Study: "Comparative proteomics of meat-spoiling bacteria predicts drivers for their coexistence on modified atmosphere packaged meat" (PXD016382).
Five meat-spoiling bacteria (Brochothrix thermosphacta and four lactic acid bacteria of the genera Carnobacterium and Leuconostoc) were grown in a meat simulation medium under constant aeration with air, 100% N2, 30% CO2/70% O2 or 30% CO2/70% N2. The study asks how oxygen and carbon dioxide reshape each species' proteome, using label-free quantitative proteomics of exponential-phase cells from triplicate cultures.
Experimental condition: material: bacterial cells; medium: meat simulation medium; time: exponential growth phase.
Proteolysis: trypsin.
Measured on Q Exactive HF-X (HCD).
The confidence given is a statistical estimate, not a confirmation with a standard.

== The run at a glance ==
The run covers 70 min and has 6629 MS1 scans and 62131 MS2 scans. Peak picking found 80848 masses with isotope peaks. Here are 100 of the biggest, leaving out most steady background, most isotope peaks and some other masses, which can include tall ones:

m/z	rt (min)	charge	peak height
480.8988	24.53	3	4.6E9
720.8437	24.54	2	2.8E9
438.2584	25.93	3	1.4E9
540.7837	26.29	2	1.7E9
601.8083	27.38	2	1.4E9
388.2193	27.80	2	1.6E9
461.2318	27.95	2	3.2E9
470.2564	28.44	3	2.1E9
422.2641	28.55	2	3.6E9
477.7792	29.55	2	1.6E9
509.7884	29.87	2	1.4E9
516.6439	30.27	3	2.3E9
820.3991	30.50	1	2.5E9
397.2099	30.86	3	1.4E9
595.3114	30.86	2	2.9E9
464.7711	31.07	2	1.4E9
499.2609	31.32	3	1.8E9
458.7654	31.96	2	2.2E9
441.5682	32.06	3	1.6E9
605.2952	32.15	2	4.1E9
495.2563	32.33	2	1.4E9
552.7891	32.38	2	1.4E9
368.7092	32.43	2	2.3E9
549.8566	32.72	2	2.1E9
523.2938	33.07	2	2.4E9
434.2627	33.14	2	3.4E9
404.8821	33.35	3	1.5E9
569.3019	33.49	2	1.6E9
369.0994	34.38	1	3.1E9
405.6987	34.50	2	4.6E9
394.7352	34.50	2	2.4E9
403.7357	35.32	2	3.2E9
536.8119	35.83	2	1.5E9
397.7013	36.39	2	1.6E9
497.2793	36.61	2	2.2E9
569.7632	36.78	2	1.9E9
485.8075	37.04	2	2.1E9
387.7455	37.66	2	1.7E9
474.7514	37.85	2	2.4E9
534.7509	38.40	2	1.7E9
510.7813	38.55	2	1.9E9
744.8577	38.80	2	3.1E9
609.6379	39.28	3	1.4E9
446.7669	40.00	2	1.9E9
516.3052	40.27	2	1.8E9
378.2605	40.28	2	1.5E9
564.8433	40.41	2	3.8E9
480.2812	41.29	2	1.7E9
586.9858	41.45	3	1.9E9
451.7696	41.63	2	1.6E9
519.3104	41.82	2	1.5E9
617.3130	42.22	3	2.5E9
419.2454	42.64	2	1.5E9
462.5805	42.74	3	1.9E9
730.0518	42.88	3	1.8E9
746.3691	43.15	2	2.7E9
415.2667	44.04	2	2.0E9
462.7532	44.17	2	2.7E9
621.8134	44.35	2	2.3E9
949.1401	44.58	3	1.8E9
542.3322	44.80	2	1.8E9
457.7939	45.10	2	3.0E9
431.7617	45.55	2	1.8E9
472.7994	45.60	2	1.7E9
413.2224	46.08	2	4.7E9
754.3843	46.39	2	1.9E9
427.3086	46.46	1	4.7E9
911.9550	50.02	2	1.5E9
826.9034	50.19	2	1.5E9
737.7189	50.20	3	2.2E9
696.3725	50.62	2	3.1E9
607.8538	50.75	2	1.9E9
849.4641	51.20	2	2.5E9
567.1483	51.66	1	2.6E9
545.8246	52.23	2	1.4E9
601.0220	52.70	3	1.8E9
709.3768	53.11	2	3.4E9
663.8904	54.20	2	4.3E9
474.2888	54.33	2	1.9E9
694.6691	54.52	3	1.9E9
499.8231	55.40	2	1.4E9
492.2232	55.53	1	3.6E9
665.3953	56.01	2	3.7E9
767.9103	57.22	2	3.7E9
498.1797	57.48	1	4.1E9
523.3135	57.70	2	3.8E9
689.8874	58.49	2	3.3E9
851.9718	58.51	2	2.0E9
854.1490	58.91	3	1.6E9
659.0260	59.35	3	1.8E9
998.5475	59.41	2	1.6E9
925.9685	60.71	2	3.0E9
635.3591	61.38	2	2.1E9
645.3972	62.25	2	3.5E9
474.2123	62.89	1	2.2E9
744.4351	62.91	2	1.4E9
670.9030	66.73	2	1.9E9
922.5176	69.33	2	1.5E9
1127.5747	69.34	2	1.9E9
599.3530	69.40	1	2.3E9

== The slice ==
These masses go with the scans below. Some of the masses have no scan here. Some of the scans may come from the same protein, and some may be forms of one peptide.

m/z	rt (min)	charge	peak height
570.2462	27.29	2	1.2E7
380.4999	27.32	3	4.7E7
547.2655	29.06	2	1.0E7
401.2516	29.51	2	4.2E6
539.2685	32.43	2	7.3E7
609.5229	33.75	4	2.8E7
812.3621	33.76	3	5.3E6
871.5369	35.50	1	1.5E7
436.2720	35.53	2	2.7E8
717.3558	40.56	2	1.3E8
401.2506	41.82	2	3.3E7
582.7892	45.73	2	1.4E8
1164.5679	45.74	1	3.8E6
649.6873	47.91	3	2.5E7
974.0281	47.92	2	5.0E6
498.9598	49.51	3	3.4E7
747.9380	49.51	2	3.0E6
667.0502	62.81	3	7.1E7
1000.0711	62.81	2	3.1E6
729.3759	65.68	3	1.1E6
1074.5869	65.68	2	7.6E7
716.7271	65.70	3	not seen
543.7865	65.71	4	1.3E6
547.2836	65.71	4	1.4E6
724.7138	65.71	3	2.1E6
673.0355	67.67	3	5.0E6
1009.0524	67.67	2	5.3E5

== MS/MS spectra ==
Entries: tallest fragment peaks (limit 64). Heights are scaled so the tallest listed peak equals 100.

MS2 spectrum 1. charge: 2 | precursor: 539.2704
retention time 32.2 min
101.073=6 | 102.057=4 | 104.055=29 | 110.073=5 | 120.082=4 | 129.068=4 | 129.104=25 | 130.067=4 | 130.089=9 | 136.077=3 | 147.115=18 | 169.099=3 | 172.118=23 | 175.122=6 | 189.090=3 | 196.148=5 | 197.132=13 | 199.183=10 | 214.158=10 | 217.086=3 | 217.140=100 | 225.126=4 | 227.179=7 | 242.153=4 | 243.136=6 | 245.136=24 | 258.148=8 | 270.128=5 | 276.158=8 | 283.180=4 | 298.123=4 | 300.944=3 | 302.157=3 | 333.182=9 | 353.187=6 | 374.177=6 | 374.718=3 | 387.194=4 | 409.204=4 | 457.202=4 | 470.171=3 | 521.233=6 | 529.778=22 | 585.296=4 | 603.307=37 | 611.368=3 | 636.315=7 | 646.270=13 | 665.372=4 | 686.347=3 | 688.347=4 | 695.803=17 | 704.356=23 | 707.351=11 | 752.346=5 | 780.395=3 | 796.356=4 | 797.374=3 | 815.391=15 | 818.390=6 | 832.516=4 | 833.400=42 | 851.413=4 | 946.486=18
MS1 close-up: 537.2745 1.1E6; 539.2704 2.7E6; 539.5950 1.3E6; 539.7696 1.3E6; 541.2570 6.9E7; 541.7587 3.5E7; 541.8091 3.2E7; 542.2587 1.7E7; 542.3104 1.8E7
Assignment: MLETPTEEK, probability 99%
Source protein: LemA family protein (RAK27_03005, A0AAW9JZN5)
Fragment annotation: 147.115 y1+, 276.158 y2+, 603.307 y5+, 302.157 y5++, 704.356 y6+, 833.400 y7+, 946.486 y8+, 245.136 b2+, 374.177 b3+, 129.104 y1-H2O+, 130.089 y1-NH3+, 258.148 y2-H2O+, 387.194 y3-H2O+, 585.296 y5-H2O+, 686.347 y6-H2O+, 815.391 y7-H2O+, 217.140 a2+, 225.126 int LE-H2O, 243.136 int LE, 457.202 int PTEE, 102.057 imm. E, 104.055 imm. M

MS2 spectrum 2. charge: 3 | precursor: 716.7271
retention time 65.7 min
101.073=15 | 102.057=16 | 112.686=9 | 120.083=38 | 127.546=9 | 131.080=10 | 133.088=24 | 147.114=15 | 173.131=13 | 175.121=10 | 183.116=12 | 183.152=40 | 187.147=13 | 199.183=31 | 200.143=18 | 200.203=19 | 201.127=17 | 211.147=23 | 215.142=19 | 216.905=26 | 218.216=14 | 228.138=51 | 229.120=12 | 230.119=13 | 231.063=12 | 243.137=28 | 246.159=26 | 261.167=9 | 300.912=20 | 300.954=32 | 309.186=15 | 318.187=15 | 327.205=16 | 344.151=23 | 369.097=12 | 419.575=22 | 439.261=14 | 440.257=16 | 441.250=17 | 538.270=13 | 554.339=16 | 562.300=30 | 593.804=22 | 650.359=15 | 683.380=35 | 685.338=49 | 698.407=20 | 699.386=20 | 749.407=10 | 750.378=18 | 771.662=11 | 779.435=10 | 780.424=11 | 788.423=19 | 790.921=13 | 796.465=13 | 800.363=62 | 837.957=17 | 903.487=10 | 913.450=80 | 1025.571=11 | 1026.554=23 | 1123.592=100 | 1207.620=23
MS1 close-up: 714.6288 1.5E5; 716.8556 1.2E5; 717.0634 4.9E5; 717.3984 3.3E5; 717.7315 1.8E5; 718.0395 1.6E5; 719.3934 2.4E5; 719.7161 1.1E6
Assignment: INVNLELTQPLLDFYEAR, probability 99%
Source protein: Adenylate kinase (adk, A0AAW9JXV1)
Fragment annotation: 175.121 y1+, 246.159 y2+, 538.270 y4+, 685.338 y5+, 800.363 y6+, 913.450 y7+, 1123.592 y9+, 562.300 y9++, 228.138 b2+, 327.205 b3+, 441.250 b4+, 554.339 b5+, 683.380 b6+, 796.465 b7+, 1025.571 b9+, 779.435 b7-NH3+, 200.143 a2+, 183.152 int PL-CO, 187.147 int LT-CO, 201.127 int LD-CO, 211.147 int PL, 215.142 int LT, 229.120 int LD, 243.137 int LE, 439.261 int PLLD, 440.257 int LTQP, 101.073 imm. Q, 102.057 imm. E, 120.083 imm. F

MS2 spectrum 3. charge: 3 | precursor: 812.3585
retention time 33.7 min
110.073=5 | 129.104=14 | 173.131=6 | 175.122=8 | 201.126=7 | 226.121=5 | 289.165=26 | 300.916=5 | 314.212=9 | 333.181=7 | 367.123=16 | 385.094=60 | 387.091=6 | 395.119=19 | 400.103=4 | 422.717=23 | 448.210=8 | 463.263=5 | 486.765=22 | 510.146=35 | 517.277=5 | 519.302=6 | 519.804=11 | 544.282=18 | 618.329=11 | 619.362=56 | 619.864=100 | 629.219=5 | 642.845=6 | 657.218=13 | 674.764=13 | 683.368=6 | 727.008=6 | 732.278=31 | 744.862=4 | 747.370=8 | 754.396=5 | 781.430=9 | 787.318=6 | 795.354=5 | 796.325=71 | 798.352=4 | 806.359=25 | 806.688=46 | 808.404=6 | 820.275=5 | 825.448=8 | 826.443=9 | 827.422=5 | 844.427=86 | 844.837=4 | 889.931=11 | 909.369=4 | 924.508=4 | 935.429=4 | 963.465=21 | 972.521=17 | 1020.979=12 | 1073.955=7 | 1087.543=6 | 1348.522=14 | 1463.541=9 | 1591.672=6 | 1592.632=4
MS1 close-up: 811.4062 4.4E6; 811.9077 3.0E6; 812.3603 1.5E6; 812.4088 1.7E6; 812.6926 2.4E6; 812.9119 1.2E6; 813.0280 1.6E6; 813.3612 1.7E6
Assignment: C(pyrocam)GGHDFYQREDDKPETVENR, probability 70%; or another sequence or form, probability 30%
Source protein: Adenylate kinase (adk, A0AAW9JXV1), if the peptide is right
Fragment annotation: 175.122 y1+, 289.165 y2+, 517.277 y4+, 618.329 y5+, 747.370 y6+, 844.427 y7+, 422.717 y7++, 972.521 y8+, 486.765 y8++, 1087.543 y9+, 544.282 y9++, 808.404 y13++, 889.931 y14++, 963.465 y15++, 1020.979 y16++, 395.119 b4+, 510.146 b5+, 657.218 b6+, 820.275 b7+, 1348.522 b11+, 674.764 b11++, 1463.541 b12+, 732.278 b12++, 796.325 b13++, 909.369 b15++, 1073.955 b18++, 787.318 b13-H2O++, 367.123 a4+, 629.219 a6+, 806.359 precursor-H2O+++, 806.688 precursor-NH3+++, 173.131 int TV-CO, 201.126 int TV, 110.073 imm. H

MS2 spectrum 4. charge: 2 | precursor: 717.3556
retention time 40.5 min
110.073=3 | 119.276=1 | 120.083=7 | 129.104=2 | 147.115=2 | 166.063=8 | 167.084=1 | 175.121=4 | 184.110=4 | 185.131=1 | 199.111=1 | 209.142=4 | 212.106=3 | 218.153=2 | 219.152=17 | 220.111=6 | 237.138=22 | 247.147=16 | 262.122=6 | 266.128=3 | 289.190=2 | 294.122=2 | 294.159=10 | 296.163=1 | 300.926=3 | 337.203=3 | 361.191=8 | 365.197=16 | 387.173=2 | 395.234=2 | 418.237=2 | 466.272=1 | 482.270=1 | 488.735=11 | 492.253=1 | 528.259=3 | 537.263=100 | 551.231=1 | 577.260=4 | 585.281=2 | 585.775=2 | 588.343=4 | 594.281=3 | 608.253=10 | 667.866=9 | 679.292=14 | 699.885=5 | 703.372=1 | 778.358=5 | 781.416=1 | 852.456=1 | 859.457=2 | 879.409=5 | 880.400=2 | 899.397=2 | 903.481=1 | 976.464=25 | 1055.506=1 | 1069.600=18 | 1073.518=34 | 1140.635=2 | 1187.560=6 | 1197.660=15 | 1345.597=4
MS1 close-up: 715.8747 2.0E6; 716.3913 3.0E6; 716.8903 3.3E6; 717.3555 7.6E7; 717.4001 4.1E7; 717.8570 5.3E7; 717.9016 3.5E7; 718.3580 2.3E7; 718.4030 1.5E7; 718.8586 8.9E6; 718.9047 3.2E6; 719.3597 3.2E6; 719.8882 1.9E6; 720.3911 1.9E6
Assignment: VFNPPTVAGTC(cam)DR, probability 99%
Source protein: Adenylate kinase (adk, A0AAW9JXV1)
Fragment annotation: 175.121 y1+, 551.231 y4+, 608.253 y5+, 679.292 y6+, 778.358 y7+, 879.409 y8+, 976.464 y9+, 488.735 y9++, 1073.518 y10+, 537.263 y10++, 1187.560 y11+, 594.281 y11++, 247.147 b2+, 361.191 b3+, 1055.506 y10-H2O+, 528.259 y10-H2O++, 585.281 y11-H2O++, 585.775 y11-NH3++, 219.152 a2+, 184.110 int NP-CO, 199.111 int PT, 212.106 int NP, 262.122 int FN, 296.163 int PPT, 395.234 int PPTV, 466.272 int PPTVA, 120.083 imm. F
Apparently also in the isolation window: VHGAPLGVDGIEAAK [z=2] - 147.115 y1+, 218.153 y2+, 237.138 b2+, 289.190 y3+, 294.159 b3+, 365.197 b4+, 418.237 y4+, 588.343 y6+, 703.372 y7+, 859.457 y9+, 903.481 b10+, 1069.600 y11+, 1140.635 y12+, 1197.660 y13+

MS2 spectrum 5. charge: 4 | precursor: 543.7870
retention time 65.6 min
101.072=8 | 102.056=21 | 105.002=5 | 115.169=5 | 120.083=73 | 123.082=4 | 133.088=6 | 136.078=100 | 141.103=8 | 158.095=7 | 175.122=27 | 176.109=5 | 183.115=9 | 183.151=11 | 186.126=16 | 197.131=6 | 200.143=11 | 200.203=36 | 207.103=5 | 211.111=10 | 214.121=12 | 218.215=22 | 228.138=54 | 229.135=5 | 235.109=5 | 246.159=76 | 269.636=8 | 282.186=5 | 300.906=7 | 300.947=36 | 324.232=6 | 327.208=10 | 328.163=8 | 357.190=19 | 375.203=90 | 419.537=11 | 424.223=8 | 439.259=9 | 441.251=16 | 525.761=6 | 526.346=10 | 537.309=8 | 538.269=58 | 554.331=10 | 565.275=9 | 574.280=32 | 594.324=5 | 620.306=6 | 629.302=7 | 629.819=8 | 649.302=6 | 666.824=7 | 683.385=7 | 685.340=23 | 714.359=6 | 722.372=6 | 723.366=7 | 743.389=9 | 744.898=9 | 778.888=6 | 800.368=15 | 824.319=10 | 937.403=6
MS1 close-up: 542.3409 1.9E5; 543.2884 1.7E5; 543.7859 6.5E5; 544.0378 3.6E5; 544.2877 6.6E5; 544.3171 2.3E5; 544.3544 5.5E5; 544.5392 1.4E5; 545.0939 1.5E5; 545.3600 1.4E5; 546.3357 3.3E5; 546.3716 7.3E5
Relative to scan 2, the neutral mass is about 23.96 Da heavier. Shared peaks include that scan's b3+, b4+, b5+, b6+, y1+, y2+, y4+ and y5+. Moved by the same mass, divided by the ion's charge: scan 2's y6+ to 824.319, y7+ to 937.403, y9++ to 574.280.
Assignment: INVNLELTQPLLDFYEAR plus an aluminium ion in place of three protons (+23.958 Da), site not determined, probability 90%
Source protein: Adenylate kinase (adk, A0AAW9JXV1)
Fragment annotation: 175.122 y1+, 246.159 y2+, 375.203 y3+, 538.269 y4+, 269.636 y4++, 685.340 y5+, 824.319 y6+, 937.403 y7+, 574.280 y9++, 228.138 b2+, 327.208 b3+, 441.251 b4+, 554.331 b5+, 683.385 b6+, 158.095 y1-NH3+, 229.135 y2-NH3+, 357.190 y3-H2O+, 565.275 y9-H2O++, 629.302 y10-H2O++, 211.111 b2-NH3+, 424.223 b4-NH3+, 537.309 b5-NH3+, 200.143 a2+, 186.126 int NV-CO, 214.121 int NV, 324.232 int PLL, 101.072 imm. Q, 102.056 imm. E, 120.083 imm. F, 136.078 imm. Y

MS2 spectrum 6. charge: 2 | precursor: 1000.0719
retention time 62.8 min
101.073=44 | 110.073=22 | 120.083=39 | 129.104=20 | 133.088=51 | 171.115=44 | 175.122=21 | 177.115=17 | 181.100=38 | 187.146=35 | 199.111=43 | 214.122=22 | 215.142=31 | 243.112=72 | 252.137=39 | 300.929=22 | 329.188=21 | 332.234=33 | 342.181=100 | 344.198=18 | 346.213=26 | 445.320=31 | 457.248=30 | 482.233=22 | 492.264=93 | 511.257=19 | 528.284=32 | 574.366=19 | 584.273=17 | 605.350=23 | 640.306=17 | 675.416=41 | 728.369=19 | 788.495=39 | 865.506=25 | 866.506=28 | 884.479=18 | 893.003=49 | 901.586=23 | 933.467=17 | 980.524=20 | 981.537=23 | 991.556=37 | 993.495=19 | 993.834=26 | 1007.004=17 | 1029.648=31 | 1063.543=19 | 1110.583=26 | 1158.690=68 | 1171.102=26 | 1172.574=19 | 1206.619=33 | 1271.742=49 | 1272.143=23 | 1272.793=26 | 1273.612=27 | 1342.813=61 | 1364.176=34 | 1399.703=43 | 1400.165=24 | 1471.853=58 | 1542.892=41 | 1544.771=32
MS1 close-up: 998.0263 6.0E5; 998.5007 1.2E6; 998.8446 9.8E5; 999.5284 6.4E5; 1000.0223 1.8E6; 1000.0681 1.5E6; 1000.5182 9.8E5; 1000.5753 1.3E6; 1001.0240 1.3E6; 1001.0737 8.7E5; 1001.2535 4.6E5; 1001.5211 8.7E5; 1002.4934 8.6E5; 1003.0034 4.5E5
Assignment: TLNQAEALEQILTELGKK, probability 99%
Source protein: Adenylate kinase (adk, A0AAW9JXV1)
Fragment annotation: 332.234 y3+, 445.320 y4+, 574.366 y5+, 675.416 y6+, 788.495 y7+, 901.586 y8+, 1029.648 y9+, 1158.690 y10+, 1342.813 y12+, 1471.853 y13+, 1542.892 y14+, 893.003 y16++, 215.142 b2+, 329.188 b3+, 457.248 b4+, 528.284 b5+, 728.369 b7+, 129.104 y1-H2O+, 884.479 y16-NH3++, 511.257 b5-NH3+, 640.306 b6-NH3+, 187.146 a2+, 991.556 precursor-NH3++, 101.073 imm. Q

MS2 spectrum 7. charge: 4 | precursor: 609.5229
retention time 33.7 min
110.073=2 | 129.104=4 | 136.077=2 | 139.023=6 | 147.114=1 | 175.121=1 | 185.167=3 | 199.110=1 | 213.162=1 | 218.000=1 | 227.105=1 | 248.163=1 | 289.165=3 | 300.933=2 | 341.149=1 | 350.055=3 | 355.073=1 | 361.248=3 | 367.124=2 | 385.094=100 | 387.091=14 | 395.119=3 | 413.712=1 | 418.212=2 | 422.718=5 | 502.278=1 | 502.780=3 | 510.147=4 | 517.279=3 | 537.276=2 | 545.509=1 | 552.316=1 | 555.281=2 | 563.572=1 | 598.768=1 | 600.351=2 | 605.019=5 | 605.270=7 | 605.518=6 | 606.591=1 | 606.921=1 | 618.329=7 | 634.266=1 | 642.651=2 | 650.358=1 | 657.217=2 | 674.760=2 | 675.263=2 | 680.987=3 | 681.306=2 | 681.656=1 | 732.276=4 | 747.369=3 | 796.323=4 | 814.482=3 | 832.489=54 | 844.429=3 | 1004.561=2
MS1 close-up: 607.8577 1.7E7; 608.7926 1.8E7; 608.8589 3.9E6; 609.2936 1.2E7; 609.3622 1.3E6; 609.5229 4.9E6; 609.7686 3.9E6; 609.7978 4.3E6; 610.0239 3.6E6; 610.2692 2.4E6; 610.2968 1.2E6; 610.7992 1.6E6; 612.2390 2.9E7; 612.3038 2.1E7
Assignment: C(pyrocam)GGHDFYQREDDKPETVENR, probability 70%; or another sequence or form, probability 30%
Source protein: Adenylate kinase (adk, A0AAW9JXV1), if the peptide is right
Fragment annotation: 175.121 y1+, 289.165 y2+, 418.212 y3+, 517.279 y4+, 618.329 y5+, 747.369 y6+, 844.429 y7+, 422.718 y7++, 642.651 y15+++, 680.987 y16+++, 395.119 b4+, 510.147 b5+, 657.217 b6+, 674.760 b11++, 732.276 b12++, 796.323 b13++, 563.572 b14+++, 606.591 b15+++, 413.712 y7-H2O++, 367.124 a4+, 605.019 precursor-H2O++++, 605.270 precursor-NH3++++, 110.073 imm. H, 136.077 imm. Y, 605.518 precursor-NH3++++ 13C, 606.921 b15+++ 13C, 675.263 b11++ 13C

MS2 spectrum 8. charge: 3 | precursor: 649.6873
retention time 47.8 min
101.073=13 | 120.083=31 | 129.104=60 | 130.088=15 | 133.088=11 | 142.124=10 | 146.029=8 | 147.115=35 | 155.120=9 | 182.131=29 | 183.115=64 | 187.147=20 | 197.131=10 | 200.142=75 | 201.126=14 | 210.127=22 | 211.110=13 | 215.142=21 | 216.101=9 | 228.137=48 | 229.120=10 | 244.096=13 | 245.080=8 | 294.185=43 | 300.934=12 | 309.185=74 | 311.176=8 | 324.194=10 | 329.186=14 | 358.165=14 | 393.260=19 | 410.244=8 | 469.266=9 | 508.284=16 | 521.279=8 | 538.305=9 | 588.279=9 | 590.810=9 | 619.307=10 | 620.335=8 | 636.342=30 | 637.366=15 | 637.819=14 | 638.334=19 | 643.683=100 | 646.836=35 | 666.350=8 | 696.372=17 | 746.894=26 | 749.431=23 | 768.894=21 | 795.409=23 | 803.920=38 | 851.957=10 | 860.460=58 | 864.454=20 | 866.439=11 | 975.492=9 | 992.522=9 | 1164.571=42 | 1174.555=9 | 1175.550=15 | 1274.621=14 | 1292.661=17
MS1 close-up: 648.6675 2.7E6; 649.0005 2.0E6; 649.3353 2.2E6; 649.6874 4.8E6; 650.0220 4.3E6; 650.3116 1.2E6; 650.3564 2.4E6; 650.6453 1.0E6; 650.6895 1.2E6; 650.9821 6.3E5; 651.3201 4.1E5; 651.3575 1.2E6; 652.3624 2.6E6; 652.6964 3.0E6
Assignment: QVLNTVKGDQDIQDVFK, probability 99%
Source protein: Adenylate kinase (adk, A0AAW9JXV1)
Fragment annotation: 147.115 y1+, 294.185 y2+, 197.131 y3++, 508.284 y4+, 636.342 y5+, 749.431 y6+, 864.454 y7+, 992.522 y8+, 1164.571 y10+, 1292.661 y11+, 646.836 y11++, 696.372 y12++, 746.894 y13++, 803.920 y14++, 860.460 y15++, 228.137 b2+, 129.104 y1-H2O+, 130.088 y1-NH3+, 975.492 y8-NH3+, 795.409 y14-NH3++, 851.957 y15-NH3++, 210.127 b2-H2O+, 211.110 b2-NH3+, 324.194 b3-NH3+, 538.305 b5-H2O+, 469.266 b9-H2O++, 590.810 b11-H2O++, 768.894 b14-H2O++, 101.073 a1+, 200.142 a2+, 643.683 precursor-H2O+++, 183.115 int TV-H2O, 201.126 int TV, 216.101 int NT, 229.120 int DI, 244.096 int DQ, 311.176 int LNT-H2O, 329.186 int LNT, 120.083 imm. F

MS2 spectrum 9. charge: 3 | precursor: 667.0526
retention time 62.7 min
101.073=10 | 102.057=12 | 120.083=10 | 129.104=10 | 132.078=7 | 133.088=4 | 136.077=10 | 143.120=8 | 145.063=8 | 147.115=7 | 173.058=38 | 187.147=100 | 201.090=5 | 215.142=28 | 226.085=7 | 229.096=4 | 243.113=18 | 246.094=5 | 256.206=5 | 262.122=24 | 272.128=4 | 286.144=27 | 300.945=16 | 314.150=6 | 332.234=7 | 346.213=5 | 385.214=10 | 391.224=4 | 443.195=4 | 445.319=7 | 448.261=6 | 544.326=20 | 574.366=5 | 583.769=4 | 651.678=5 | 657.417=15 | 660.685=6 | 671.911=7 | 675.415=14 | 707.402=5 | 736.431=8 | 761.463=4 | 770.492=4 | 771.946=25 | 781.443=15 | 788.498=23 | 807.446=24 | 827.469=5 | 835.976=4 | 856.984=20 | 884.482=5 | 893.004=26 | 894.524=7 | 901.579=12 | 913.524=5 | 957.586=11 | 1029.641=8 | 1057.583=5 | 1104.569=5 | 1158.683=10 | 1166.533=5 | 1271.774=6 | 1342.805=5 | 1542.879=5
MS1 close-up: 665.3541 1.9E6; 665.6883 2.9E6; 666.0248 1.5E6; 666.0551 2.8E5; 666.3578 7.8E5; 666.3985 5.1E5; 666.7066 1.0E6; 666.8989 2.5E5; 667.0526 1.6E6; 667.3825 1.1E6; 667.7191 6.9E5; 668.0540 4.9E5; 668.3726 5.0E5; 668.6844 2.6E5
The same neutral mass as scan 6, in a different charge state and at about the same time. The peaks in common include scan 6's y6+, y7+, y8+, y9+, y10+, y12+, y14+ and y16++.
Assignment: TLNQAEALEQILTELGKK, probability 99%
Source protein: Adenylate kinase (adk, A0AAW9JXV1)
Fragment annotation: 147.115 y1+, 332.234 y3+, 445.319 y4+, 574.366 y5+, 675.415 y6+, 788.498 y7+, 901.579 y8+, 1029.641 y9+, 1158.683 y10+, 1271.774 y11+, 1342.805 y12+, 671.911 y12++, 736.431 y13++, 1542.879 y14+, 771.946 y14++, 835.976 y15++, 893.004 y16++, 215.142 b2+, 129.104 y1-H2O+, 770.492 y7-H2O+, 827.469 y15-NH3++, 884.482 y16-NH3++, 187.147 a2+, 201.090 int AE, 243.113 int NQ, 272.128 int AEA, 314.150 int NQA, 385.214 int AEAL, 443.195 int NQAE, 101.073 imm. Q, 102.057 imm. E

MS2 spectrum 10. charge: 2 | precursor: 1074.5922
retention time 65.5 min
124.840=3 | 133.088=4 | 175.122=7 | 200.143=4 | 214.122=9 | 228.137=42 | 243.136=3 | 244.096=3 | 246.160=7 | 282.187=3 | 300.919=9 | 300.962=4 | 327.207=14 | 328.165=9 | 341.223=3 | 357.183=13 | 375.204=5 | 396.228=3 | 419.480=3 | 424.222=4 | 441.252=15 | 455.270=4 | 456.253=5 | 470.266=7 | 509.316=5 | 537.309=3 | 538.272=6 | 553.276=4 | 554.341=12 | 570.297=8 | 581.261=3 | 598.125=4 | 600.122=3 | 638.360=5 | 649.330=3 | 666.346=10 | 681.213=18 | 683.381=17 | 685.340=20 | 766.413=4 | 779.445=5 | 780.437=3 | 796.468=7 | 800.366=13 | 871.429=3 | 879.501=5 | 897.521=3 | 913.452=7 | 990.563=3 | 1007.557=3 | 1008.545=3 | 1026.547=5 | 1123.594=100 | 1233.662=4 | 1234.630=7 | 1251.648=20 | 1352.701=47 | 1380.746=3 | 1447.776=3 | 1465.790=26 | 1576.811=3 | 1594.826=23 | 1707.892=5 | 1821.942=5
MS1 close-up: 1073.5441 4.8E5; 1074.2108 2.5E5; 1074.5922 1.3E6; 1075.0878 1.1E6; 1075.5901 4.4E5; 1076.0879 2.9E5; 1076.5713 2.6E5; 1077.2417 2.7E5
The same neutral mass as scan 2, in a different charge state and at about the same time. Recurring here: that scan's b7+, y1+, y2+, y4+, y5+, y6+, y7+ and y9+.
Assignment: INVNLELTQPLLDFYEAR, probability 90%
Source protein: Adenylate kinase (adk, A0AAW9JXV1)
Fragment annotation: 175.122 y1+, 246.160 y2+, 375.204 y3+, 538.272 y4+, 685.340 y5+, 800.366 y6+, 913.452 y7+, 1026.547 y8+, 1123.594 y9+, 1251.648 y10+, 1352.701 y11+, 1465.790 y12+, 1594.826 y13+, 228.137 b2+, 327.207 b3+, 441.252 b4+, 554.341 b5+, 683.381 b6+, 796.468 b7+, 897.521 b8+, 1234.630 y10-NH3+, 1447.776 y12-H2O+, 1576.811 y13-H2O+, 424.222 b4-NH3+, 537.309 b5-NH3+, 779.445 b7-NH3+, 879.501 b8-H2O+, 1007.557 b9-H2O+, 1008.545 b9-NH3+, 200.143 a2+, 214.122 int NV, 243.136 int LE, 328.165 int NVN, 357.183 int NLE, 456.253 int VNLE, 470.266 int NLEL

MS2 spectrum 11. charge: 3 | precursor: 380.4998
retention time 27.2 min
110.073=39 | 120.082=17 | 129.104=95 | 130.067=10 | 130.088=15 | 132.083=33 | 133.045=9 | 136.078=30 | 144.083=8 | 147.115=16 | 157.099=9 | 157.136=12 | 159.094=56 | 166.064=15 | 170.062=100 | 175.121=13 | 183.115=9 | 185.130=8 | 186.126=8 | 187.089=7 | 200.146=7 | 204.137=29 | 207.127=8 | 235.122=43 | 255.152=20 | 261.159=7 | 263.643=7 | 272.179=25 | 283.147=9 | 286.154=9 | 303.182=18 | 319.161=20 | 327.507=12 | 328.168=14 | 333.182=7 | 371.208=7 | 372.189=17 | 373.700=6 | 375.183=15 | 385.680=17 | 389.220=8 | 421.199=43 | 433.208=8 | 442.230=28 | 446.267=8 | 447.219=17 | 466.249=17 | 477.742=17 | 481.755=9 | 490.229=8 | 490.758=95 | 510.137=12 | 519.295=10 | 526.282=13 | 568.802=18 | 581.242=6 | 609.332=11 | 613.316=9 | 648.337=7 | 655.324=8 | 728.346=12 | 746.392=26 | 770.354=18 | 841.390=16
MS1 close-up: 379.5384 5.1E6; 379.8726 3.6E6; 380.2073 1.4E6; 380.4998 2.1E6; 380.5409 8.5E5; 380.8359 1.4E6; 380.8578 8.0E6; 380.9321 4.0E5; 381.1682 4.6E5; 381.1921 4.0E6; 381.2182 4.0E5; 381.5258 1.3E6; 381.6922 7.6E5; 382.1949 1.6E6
Assignment: C(cam)GGHDFYQR, probability 99%
Source protein: Adenylate kinase (adk, A0AAW9JXV1)
Fragment annotation: 175.121 y1+, 303.182 y2+, 466.249 y3+, 613.316 y4+, 728.346 y5+, 433.208 y6++, 490.229 y8++, 286.154 y2-NH3+, 133.045 a1+, 110.073 imm. H, 120.082 imm. F, 136.078 imm. Y
Apparently also in the isolation window: WIADEHQNK [z=3] - 147.115 y1+, 261.159 y2+, 389.220 y3+, 526.282 y4+, 655.324 y5+, 770.354 y6+, 841.390 y7+

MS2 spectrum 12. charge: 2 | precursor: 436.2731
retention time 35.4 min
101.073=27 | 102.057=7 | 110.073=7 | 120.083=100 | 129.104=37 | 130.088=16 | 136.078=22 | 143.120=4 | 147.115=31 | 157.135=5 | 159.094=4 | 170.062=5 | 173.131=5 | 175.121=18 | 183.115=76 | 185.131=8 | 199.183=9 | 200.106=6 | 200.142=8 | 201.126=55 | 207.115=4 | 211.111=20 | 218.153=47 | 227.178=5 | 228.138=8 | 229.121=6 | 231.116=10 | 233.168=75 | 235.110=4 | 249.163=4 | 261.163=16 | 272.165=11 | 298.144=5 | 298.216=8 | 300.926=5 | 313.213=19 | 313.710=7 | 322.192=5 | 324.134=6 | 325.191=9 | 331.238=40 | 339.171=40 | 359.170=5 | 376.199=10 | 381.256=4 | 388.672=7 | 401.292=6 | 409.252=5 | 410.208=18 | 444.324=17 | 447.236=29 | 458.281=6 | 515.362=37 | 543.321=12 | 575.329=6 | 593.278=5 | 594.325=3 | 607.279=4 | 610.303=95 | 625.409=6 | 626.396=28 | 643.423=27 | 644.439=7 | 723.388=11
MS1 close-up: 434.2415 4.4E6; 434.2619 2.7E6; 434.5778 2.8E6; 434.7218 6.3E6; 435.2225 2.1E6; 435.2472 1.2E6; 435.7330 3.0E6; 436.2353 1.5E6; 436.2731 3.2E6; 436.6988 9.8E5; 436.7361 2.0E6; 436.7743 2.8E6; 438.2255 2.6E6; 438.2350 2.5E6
Assignment: EVQAIIAK, probability 99%
Source protein: Adenylate kinase (adk, A0AAW9JXV1)
Fragment annotation: 147.115 y1+, 218.153 y2+, 331.238 y3+, 444.324 y4+, 515.362 y5+, 643.423 y6+, 229.121 b2+, 129.104 y1-H2O+, 130.088 y1-NH3+, 200.142 y2-H2O+, 626.396 y6-NH3+, 211.111 b2-H2O+, 339.171 b3-H2O+, 410.208 b4-H2O+, 102.057 a1+, 201.126 a2+, 298.216 int AII, 101.073 imm. Q

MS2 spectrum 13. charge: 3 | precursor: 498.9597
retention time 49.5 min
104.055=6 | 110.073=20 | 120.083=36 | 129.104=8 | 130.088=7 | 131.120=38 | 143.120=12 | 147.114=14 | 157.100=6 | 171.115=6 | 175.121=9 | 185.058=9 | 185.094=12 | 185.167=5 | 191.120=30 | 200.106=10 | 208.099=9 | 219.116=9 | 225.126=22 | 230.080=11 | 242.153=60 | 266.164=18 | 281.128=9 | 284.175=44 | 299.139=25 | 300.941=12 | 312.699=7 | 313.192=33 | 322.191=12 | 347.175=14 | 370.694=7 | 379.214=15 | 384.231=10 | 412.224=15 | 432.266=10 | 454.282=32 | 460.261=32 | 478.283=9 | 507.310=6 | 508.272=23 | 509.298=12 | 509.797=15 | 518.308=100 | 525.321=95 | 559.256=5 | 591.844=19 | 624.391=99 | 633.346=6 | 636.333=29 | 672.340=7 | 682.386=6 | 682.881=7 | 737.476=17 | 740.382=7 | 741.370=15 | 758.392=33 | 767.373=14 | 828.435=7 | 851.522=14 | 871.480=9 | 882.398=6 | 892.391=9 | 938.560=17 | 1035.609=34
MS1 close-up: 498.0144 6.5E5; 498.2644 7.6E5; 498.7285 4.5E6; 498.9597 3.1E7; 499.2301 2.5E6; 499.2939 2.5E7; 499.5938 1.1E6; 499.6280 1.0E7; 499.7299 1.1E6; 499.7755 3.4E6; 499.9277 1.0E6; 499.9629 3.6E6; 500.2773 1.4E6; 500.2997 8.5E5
Assignment: IQAFPSNIVAGIHK, probability 99%
Source protein: LemA family protein (RAK27_03005, A0AAW9JZN5)
Fragment annotation: 147.114 y1+, 284.175 y2+, 454.282 y4+, 525.321 y5+, 624.391 y6+, 312.699 y6++, 737.476 y7+, 851.522 y8+, 938.560 y9+, 1035.609 y10+, 518.308 y10++, 591.844 y11++, 242.153 b2+, 313.192 b3+, 460.261 b4+, 758.392 b7+, 871.480 b8+, 129.104 y1-H2O+, 130.088 y1-NH3+, 266.164 y2-H2O+, 509.298 y10-H2O++, 509.797 y10-NH3++, 682.386 y13-H2O++, 682.881 y13-NH3++, 225.126 b2-NH3+, 740.382 b7-H2O+, 741.370 b7-NH3+, 432.266 a4+, 143.120 int VA-CO, 157.100 int PS-CO, 171.115 int VA, 185.094 int PS, 191.120 int AF-CO, 200.106 int QA, 219.116 int AF, 281.128 int PSN-H2O, 299.139 int PSN, 347.175 int QAF, 379.214 int AGIH, 412.224 int PSNI, 110.073 imm. H, 120.083 imm. F

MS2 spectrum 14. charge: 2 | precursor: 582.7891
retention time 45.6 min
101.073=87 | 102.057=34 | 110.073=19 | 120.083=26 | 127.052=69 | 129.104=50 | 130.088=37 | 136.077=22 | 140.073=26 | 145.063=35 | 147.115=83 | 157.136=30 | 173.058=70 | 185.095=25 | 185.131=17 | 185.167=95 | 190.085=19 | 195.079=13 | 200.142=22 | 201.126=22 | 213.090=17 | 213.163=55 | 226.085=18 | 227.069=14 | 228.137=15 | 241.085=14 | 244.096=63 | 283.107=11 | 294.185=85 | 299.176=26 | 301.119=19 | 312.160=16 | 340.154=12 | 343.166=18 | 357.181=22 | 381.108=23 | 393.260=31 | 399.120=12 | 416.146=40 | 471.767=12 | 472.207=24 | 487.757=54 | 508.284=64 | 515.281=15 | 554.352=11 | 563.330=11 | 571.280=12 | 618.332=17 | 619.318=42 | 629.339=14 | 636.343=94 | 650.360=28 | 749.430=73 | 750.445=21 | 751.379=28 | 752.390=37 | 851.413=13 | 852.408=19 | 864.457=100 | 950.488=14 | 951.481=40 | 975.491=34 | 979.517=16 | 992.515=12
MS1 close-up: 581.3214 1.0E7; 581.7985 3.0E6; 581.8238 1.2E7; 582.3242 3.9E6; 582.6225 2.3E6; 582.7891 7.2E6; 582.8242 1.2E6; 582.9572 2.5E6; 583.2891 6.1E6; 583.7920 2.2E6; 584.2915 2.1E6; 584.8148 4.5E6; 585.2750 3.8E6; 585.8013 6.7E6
Relative to scan 8, the neutral mass is about 782.48 Da lighter. Shared peaks include that scan's y1+, y2+, y4+, y5+, y6+, y7+ and y8+.
Assignment: GDQDIQDVFK, probability 99%
Source protein: Adenylate kinase (adk, A0AAW9JXV1)
Fragment annotation: 147.115 y1+, 294.185 y2+, 508.284 y4+, 636.343 y5+, 749.430 y6+, 864.457 y7+, 992.515 y8+, 173.058 b2+, 301.119 b3+, 416.146 b4+, 129.104 y1-H2O+, 130.088 y1-NH3+, 618.332 y5-H2O+, 619.318 y5-NH3+, 975.491 y8-NH3+, 487.757 y8-H2O++, 283.107 b3-H2O+, 399.120 b4-NH3+, 145.063 a2+, 244.096 int DQ, 343.166 int QDV, 357.181 int QDI, 472.207 int DQDI, 101.073 imm. Q, 120.083 imm. F

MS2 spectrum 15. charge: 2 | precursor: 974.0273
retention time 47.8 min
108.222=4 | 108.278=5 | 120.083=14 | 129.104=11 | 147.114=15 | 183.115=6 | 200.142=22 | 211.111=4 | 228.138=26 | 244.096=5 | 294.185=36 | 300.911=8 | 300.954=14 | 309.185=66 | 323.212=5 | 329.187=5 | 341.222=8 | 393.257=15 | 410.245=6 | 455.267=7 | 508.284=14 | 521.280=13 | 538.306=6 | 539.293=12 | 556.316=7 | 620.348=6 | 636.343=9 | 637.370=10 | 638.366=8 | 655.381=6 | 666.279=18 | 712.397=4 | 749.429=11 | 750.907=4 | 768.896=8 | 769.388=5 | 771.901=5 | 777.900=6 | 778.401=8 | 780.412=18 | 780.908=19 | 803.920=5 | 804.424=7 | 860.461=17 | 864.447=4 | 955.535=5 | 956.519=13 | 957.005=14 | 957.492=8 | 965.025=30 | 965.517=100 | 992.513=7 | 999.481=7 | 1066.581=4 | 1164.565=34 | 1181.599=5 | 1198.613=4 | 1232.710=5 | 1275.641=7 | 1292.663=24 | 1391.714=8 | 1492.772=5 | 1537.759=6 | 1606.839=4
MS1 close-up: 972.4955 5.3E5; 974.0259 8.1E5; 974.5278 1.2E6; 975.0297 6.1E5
Same neutral mass as scan 8, at another charge and at about the same time. The peaks in common include that scan's y5+, y6+, y7+, y8+, y10+, y11+, y14++ and y15++.
Assignment: QVLNTVKGDQDIQDVFK, probability 99%
Source protein: Adenylate kinase (adk, A0AAW9JXV1)
Fragment annotation: 147.114 y1+, 294.185 y2+, 393.257 y3+, 508.284 y4+, 636.343 y5+, 749.429 y6+, 864.447 y7+, 992.513 y8+, 1164.565 y10+, 1292.663 y11+, 1391.714 y12+, 1492.772 y13+, 1606.839 y14+, 803.920 y14++, 860.461 y15++, 228.138 b2+, 341.222 b3+, 455.267 b4+, 556.316 b5+, 655.381 b6+, 955.535 b9+, 1198.613 b11+, 777.900 b14++, 129.104 y1-H2O+, 1275.641 y11-NH3+, 211.111 b2-NH3+, 323.212 b3-H2O+, 538.306 b5-H2O+, 539.293 b5-NH3+, 637.370 b6-H2O+, 638.366 b6-NH3+, 1066.581 b10-NH3+, 1181.599 b11-NH3+, 1537.759 b14-NH3+, 768.896 b14-H2O++, 769.388 b14-NH3++, 200.142 a2+, 965.025 precursor-H2O++, 965.517 precursor-NH3++, 244.096 int DQ, 329.187 int LNT, 120.083 imm. F, 778.401 b14++ 13C, 804.424 y14++ 13C

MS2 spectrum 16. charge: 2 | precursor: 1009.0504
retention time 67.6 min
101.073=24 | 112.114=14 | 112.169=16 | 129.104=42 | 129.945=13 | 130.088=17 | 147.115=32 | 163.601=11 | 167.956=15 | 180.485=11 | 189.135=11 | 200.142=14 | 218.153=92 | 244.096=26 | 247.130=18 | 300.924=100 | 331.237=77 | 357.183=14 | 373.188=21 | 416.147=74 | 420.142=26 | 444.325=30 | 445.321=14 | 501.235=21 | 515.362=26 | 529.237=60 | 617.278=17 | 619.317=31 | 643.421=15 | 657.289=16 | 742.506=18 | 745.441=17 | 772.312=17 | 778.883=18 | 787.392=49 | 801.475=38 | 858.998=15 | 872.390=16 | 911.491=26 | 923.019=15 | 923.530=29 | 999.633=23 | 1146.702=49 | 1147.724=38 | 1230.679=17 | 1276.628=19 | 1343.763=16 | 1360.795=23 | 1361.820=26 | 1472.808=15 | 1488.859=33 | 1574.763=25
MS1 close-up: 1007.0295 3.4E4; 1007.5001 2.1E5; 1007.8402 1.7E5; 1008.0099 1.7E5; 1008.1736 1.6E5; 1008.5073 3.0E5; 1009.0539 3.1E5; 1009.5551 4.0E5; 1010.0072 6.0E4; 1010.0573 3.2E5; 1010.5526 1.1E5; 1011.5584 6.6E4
Compared with scan 14, the neutral mass is about 852.52 Da heavier. Recurring here: scan 14's b4+ and y1+. Shifted by that mass: scan 14's y2+ to 1146.702 (y10+ here), y4+ to 1360.795 (y12+ here), y5+ to 1488.859 (y13+ here).
Assignment: GDQDIQDVFKEVQAIIAK, probability 99%
Source protein: Adenylate kinase (adk, A0AAW9JXV1)
Fragment annotation: 147.115 y1+, 218.153 y2+, 331.237 y3+, 444.325 y4+, 515.362 y5+, 643.421 y6+, 999.633 y9+, 1146.702 y10+, 1360.795 y12+, 1488.859 y13+, 801.475 y14++, 858.998 y15++, 923.019 y16++, 416.147 b4+, 529.237 b5+, 657.289 b6+, 772.312 b7+, 787.392 b14++, 129.104 y1-H2O+, 130.088 y1-NH3+, 200.142 y2-H2O+, 1343.763 y12-NH3+, 778.883 b14-NH3++, 501.235 a5+, 244.096 int DQ, 357.183 int QDI, 101.073 imm. Q

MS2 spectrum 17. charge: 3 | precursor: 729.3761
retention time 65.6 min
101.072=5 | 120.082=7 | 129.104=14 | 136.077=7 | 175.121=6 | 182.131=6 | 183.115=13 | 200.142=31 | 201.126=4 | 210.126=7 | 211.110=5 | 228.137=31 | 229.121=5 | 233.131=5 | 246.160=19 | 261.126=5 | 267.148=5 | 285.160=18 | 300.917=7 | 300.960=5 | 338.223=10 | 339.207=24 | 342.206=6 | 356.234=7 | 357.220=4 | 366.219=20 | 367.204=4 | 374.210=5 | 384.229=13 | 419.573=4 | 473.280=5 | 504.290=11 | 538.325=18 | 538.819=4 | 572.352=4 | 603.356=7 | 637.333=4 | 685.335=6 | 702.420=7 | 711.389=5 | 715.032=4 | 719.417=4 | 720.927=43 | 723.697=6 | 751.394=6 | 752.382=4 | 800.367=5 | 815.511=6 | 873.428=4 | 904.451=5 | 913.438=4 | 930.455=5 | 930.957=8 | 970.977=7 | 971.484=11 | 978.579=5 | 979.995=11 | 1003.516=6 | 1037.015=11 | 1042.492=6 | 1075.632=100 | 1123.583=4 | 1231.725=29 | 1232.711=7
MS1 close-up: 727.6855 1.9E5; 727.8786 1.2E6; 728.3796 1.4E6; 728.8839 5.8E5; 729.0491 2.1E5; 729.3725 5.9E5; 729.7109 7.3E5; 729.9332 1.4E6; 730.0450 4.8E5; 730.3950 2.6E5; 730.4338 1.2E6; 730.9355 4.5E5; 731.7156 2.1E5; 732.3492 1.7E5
Against scan 10, the neutral mass is about 37.94 Da heavier. Recurring here: scan 10's b2+, y1+, y2+, y5+, y6+, y7+ and y9+.
Assignment: INVNLELTQPLLDFYEAR and a calcium ion in place of two protons (+37.947 Da), position not fixed by the fragments, probability 90%
Source protein: Adenylate kinase (adk, A0AAW9JXV1)
Fragment annotation: 175.121 y1+, 246.160 y2+, 685.335 y5+, 800.367 y6+, 913.438 y7+, 1123.583 y9+, 873.428 y14++, 930.455 y15++, 979.995 y16++, 1037.015 y17++, 228.137 b2+, 261.126 y4-NH3++, 970.977 y16-H2O++, 971.484 y16-NH3++, 210.126 b2-H2O+, 211.110 b2-NH3+, 200.142 a2+, 723.697 precursor-NH3+++, 339.207 int QPL, 342.206 int LLD, 101.072 imm. Q, 120.082 imm. F, 136.077 imm. Y, 930.957 y15++ 13C

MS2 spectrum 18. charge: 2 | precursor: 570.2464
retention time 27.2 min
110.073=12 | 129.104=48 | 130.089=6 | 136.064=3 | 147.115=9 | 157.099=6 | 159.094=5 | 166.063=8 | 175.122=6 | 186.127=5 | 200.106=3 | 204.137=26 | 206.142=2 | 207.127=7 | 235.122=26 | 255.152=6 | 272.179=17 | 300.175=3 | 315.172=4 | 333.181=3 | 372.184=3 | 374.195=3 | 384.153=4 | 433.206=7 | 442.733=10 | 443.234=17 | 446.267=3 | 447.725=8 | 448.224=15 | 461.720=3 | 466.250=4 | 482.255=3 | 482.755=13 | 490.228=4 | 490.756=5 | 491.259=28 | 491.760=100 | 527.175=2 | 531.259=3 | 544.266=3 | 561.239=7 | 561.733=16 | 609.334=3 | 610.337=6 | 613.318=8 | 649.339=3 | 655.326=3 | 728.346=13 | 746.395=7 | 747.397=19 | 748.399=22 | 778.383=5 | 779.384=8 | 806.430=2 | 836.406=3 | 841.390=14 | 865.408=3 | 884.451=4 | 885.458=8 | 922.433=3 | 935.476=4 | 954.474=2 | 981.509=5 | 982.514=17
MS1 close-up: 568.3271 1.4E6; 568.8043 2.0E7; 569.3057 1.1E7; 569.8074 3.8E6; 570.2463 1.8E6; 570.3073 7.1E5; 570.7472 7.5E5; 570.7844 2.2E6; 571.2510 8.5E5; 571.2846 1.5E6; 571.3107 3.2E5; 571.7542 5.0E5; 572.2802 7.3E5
The same neutral mass as scan 11, at another charge and at about the same time. Shared peaks include that scan's y1+, y3+, y4+, y5+, y6++ and y8++.
Assignment: C(cam)GGHDFYQR, probability 90%
Source protein: Adenylate kinase (adk, A0AAW9JXV1)
Fragment annotation: 175.122 y1+, 466.250 y3+, 613.318 y4+, 728.346 y5+, 865.408 y6+, 433.206 y6++, 922.433 y7+, 461.720 y7++, 490.228 y8++, 527.175 b5+, 561.239 precursor-H2O++, 561.733 precursor-NH3++, 110.073 imm. H

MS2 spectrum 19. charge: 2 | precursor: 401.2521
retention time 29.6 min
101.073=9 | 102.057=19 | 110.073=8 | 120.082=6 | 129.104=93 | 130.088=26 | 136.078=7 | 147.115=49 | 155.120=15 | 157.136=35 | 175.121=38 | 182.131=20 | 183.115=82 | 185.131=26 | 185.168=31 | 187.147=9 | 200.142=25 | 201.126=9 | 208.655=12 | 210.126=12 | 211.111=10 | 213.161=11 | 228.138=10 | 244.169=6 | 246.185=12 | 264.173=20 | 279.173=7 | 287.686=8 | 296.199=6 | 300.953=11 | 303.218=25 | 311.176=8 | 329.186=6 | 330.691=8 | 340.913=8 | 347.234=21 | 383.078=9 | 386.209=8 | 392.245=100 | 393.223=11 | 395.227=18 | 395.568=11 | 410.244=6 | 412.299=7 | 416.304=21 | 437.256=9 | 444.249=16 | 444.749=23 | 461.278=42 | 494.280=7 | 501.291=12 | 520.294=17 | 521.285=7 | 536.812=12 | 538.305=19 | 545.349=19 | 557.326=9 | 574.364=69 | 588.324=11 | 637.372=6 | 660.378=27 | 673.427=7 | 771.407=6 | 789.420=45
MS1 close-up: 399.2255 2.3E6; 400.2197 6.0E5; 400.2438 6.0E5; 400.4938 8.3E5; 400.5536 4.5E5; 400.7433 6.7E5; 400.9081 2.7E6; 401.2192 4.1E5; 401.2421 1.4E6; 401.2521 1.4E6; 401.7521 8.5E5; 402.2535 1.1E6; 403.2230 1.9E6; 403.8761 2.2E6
Relative to scan 15, this peptide measures about 1145.55 Da lighter. Recurring here: scan 15's b2+ and y1+. Shifted by that mass, divided by the ion's charge: that scan's y14+ to 461.278 (y4+ here), y15++ to 287.686 (y5++ here).
Assignment: QVLNTVK, probability 98%
Source protein: Adenylate kinase (adk, A0AAW9JXV1)
Fragment annotation: 147.115 y1+, 246.185 y2+, 347.234 y3+, 461.278 y4+, 574.364 y5+, 287.686 y5++, 228.138 b2+, 129.104 y1-H2O+, 130.088 y1-NH3+, 444.249 y4-NH3+, 279.173 y5-NH3++, 210.126 b2-H2O+, 211.111 b2-NH3+, 437.256 b4-H2O+, 538.305 b5-H2O+, 637.372 b6-H2O+, 101.073 a1+, 200.142 a2+, 392.245 precursor-H2O++, 311.176 int LNT-H2O, 329.186 int LNT
Apparently also in the isolation window: KALVEDEIKR [z=3] - 175.121 y1+, 303.218 y2+, 412.299 b4+, 416.304 y3+, 545.349 y4+, 660.378 y5+, 789.420 y6+

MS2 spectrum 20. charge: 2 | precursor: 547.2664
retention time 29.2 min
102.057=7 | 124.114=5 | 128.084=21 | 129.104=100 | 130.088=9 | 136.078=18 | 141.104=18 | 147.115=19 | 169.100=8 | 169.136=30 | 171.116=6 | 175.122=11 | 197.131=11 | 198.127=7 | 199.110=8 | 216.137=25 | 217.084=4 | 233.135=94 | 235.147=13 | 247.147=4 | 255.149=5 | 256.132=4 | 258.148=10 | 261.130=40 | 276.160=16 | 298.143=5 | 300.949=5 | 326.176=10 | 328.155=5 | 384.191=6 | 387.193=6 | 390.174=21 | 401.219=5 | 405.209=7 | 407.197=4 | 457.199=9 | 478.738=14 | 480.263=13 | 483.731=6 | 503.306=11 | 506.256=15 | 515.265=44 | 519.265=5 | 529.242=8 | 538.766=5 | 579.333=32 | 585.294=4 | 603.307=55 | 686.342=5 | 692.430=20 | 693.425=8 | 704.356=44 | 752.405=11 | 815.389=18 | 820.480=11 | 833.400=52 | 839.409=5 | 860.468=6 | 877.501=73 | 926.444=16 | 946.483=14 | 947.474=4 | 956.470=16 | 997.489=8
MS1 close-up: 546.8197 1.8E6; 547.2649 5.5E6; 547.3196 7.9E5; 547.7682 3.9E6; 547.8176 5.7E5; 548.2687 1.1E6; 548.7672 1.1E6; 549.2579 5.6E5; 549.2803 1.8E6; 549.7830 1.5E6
Compared with scan 1, the neutral mass is about 15.99 Da heavier. The peaks in common include that scan's y1+, y2+, y5+, y6+, y7+ and y8+. Moved by the same mass: scan 1's b2+ to 261.130, b3+ to 390.174.
Assignment: M(ox)LETPTEEK, probability 99%
Source protein: LemA family protein (RAK27_03005, A0AAW9JZN5)
Fragment annotation: 147.115 y1+, 276.160 y2+, 506.256 y4+, 603.307 y5+, 704.356 y6+, 833.400 y7+, 946.483 y8+, 261.130 b2+, 390.174 b3+, 129.104 y1-H2O+, 130.088 y1-NH3+, 258.148 y2-H2O+, 387.193 y3-H2O+, 585.294 y5-H2O+, 686.342 y6-H2O+, 815.389 y7-H2O+, 197.131 b2-CH4SO+, 326.176 b3-CH4SO+, 233.135 a2+, 515.265 precursor-CH4SO++, 328.155 int ETP, 457.199 int PTEE, 102.057 imm. E

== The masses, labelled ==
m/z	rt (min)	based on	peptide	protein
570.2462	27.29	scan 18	C(cam)GGHDFYQR	adk
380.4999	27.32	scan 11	C(cam)GGHDFYQR	adk
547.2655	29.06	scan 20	M(ox)LETPTEEK	LemA family protein (A0AAW9JZN5)
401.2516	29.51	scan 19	QVLNTVK	adk
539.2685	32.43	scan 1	MLETPTEEK	LemA family protein (A0AAW9JZN5)
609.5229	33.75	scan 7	C(pyrocam)GGHDFYQREDDKPETVENR (uncertain)	adk, if the peptide is right
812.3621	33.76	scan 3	C(pyrocam)GGHDFYQREDDKPETVENR (uncertain)	adk, if the peptide is right
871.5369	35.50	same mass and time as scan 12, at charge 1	EVQAIIAK	adk
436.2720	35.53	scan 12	EVQAIIAK	adk
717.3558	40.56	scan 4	VFNPPTVAGTC(cam)DR	adk
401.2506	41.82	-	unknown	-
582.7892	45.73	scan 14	GDQDIQDVFK	adk
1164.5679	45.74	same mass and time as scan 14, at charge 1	GDQDIQDVFK	adk
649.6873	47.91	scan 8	QVLNTVKGDQDIQDVFK	adk
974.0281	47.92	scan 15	QVLNTVKGDQDIQDVFK	adk
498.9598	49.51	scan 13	IQAFPSNIVAGIHK	LemA family protein (A0AAW9JZN5)
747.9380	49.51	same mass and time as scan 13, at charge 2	IQAFPSNIVAGIHK	LemA family protein (A0AAW9JZN5)
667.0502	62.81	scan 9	TLNQAEALEQILTELGKK	adk
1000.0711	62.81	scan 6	TLNQAEALEQILTELGKK	adk
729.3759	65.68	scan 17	INVNLELTQPLLDFYEAR, carrying a calcium ion in place of two protons (+37.947 Da) at an undetermined site	adk
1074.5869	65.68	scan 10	INVNLELTQPLLDFYEAR	adk
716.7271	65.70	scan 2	INVNLELTQPLLDFYEAR	adk
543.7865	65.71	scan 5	INVNLELTQPLLDFYEAR + an aluminium ion in place of three protons (+23.958 Da) (site open)	adk
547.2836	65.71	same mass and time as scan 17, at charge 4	INVNLELTQPLLDFYEAR with a calcium ion in place of two protons (+37.947 Da); the site is not settled	adk
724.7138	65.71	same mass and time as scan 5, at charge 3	INVNLELTQPLLDFYEAR + an aluminium ion in place of three protons (+23.958 Da) (site open)	adk
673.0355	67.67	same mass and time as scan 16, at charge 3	GDQDIQDVFKEVQAIIAK	adk
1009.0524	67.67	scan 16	GDQDIQDVFKEVQAIIAK	adk

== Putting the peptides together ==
- Scans 1, 13 and 20: 2 peptides of LemA family protein (RAK27_03005, A0AAW9JZN5). These scans cover residues 150-163 and 169-177 of its 184 residues.
- Scans 2, 4, 5, 6, 8, 9, 10, 11, 12, 14, 15, 16, 17, 18 and 19: 9 peptides of Adenylate kinase (adk, A0AAW9JXV1). These scans cover residues 89-106, 140-161 and 173-215 of its 215 residues. Scans 3 and 7 may belong here too.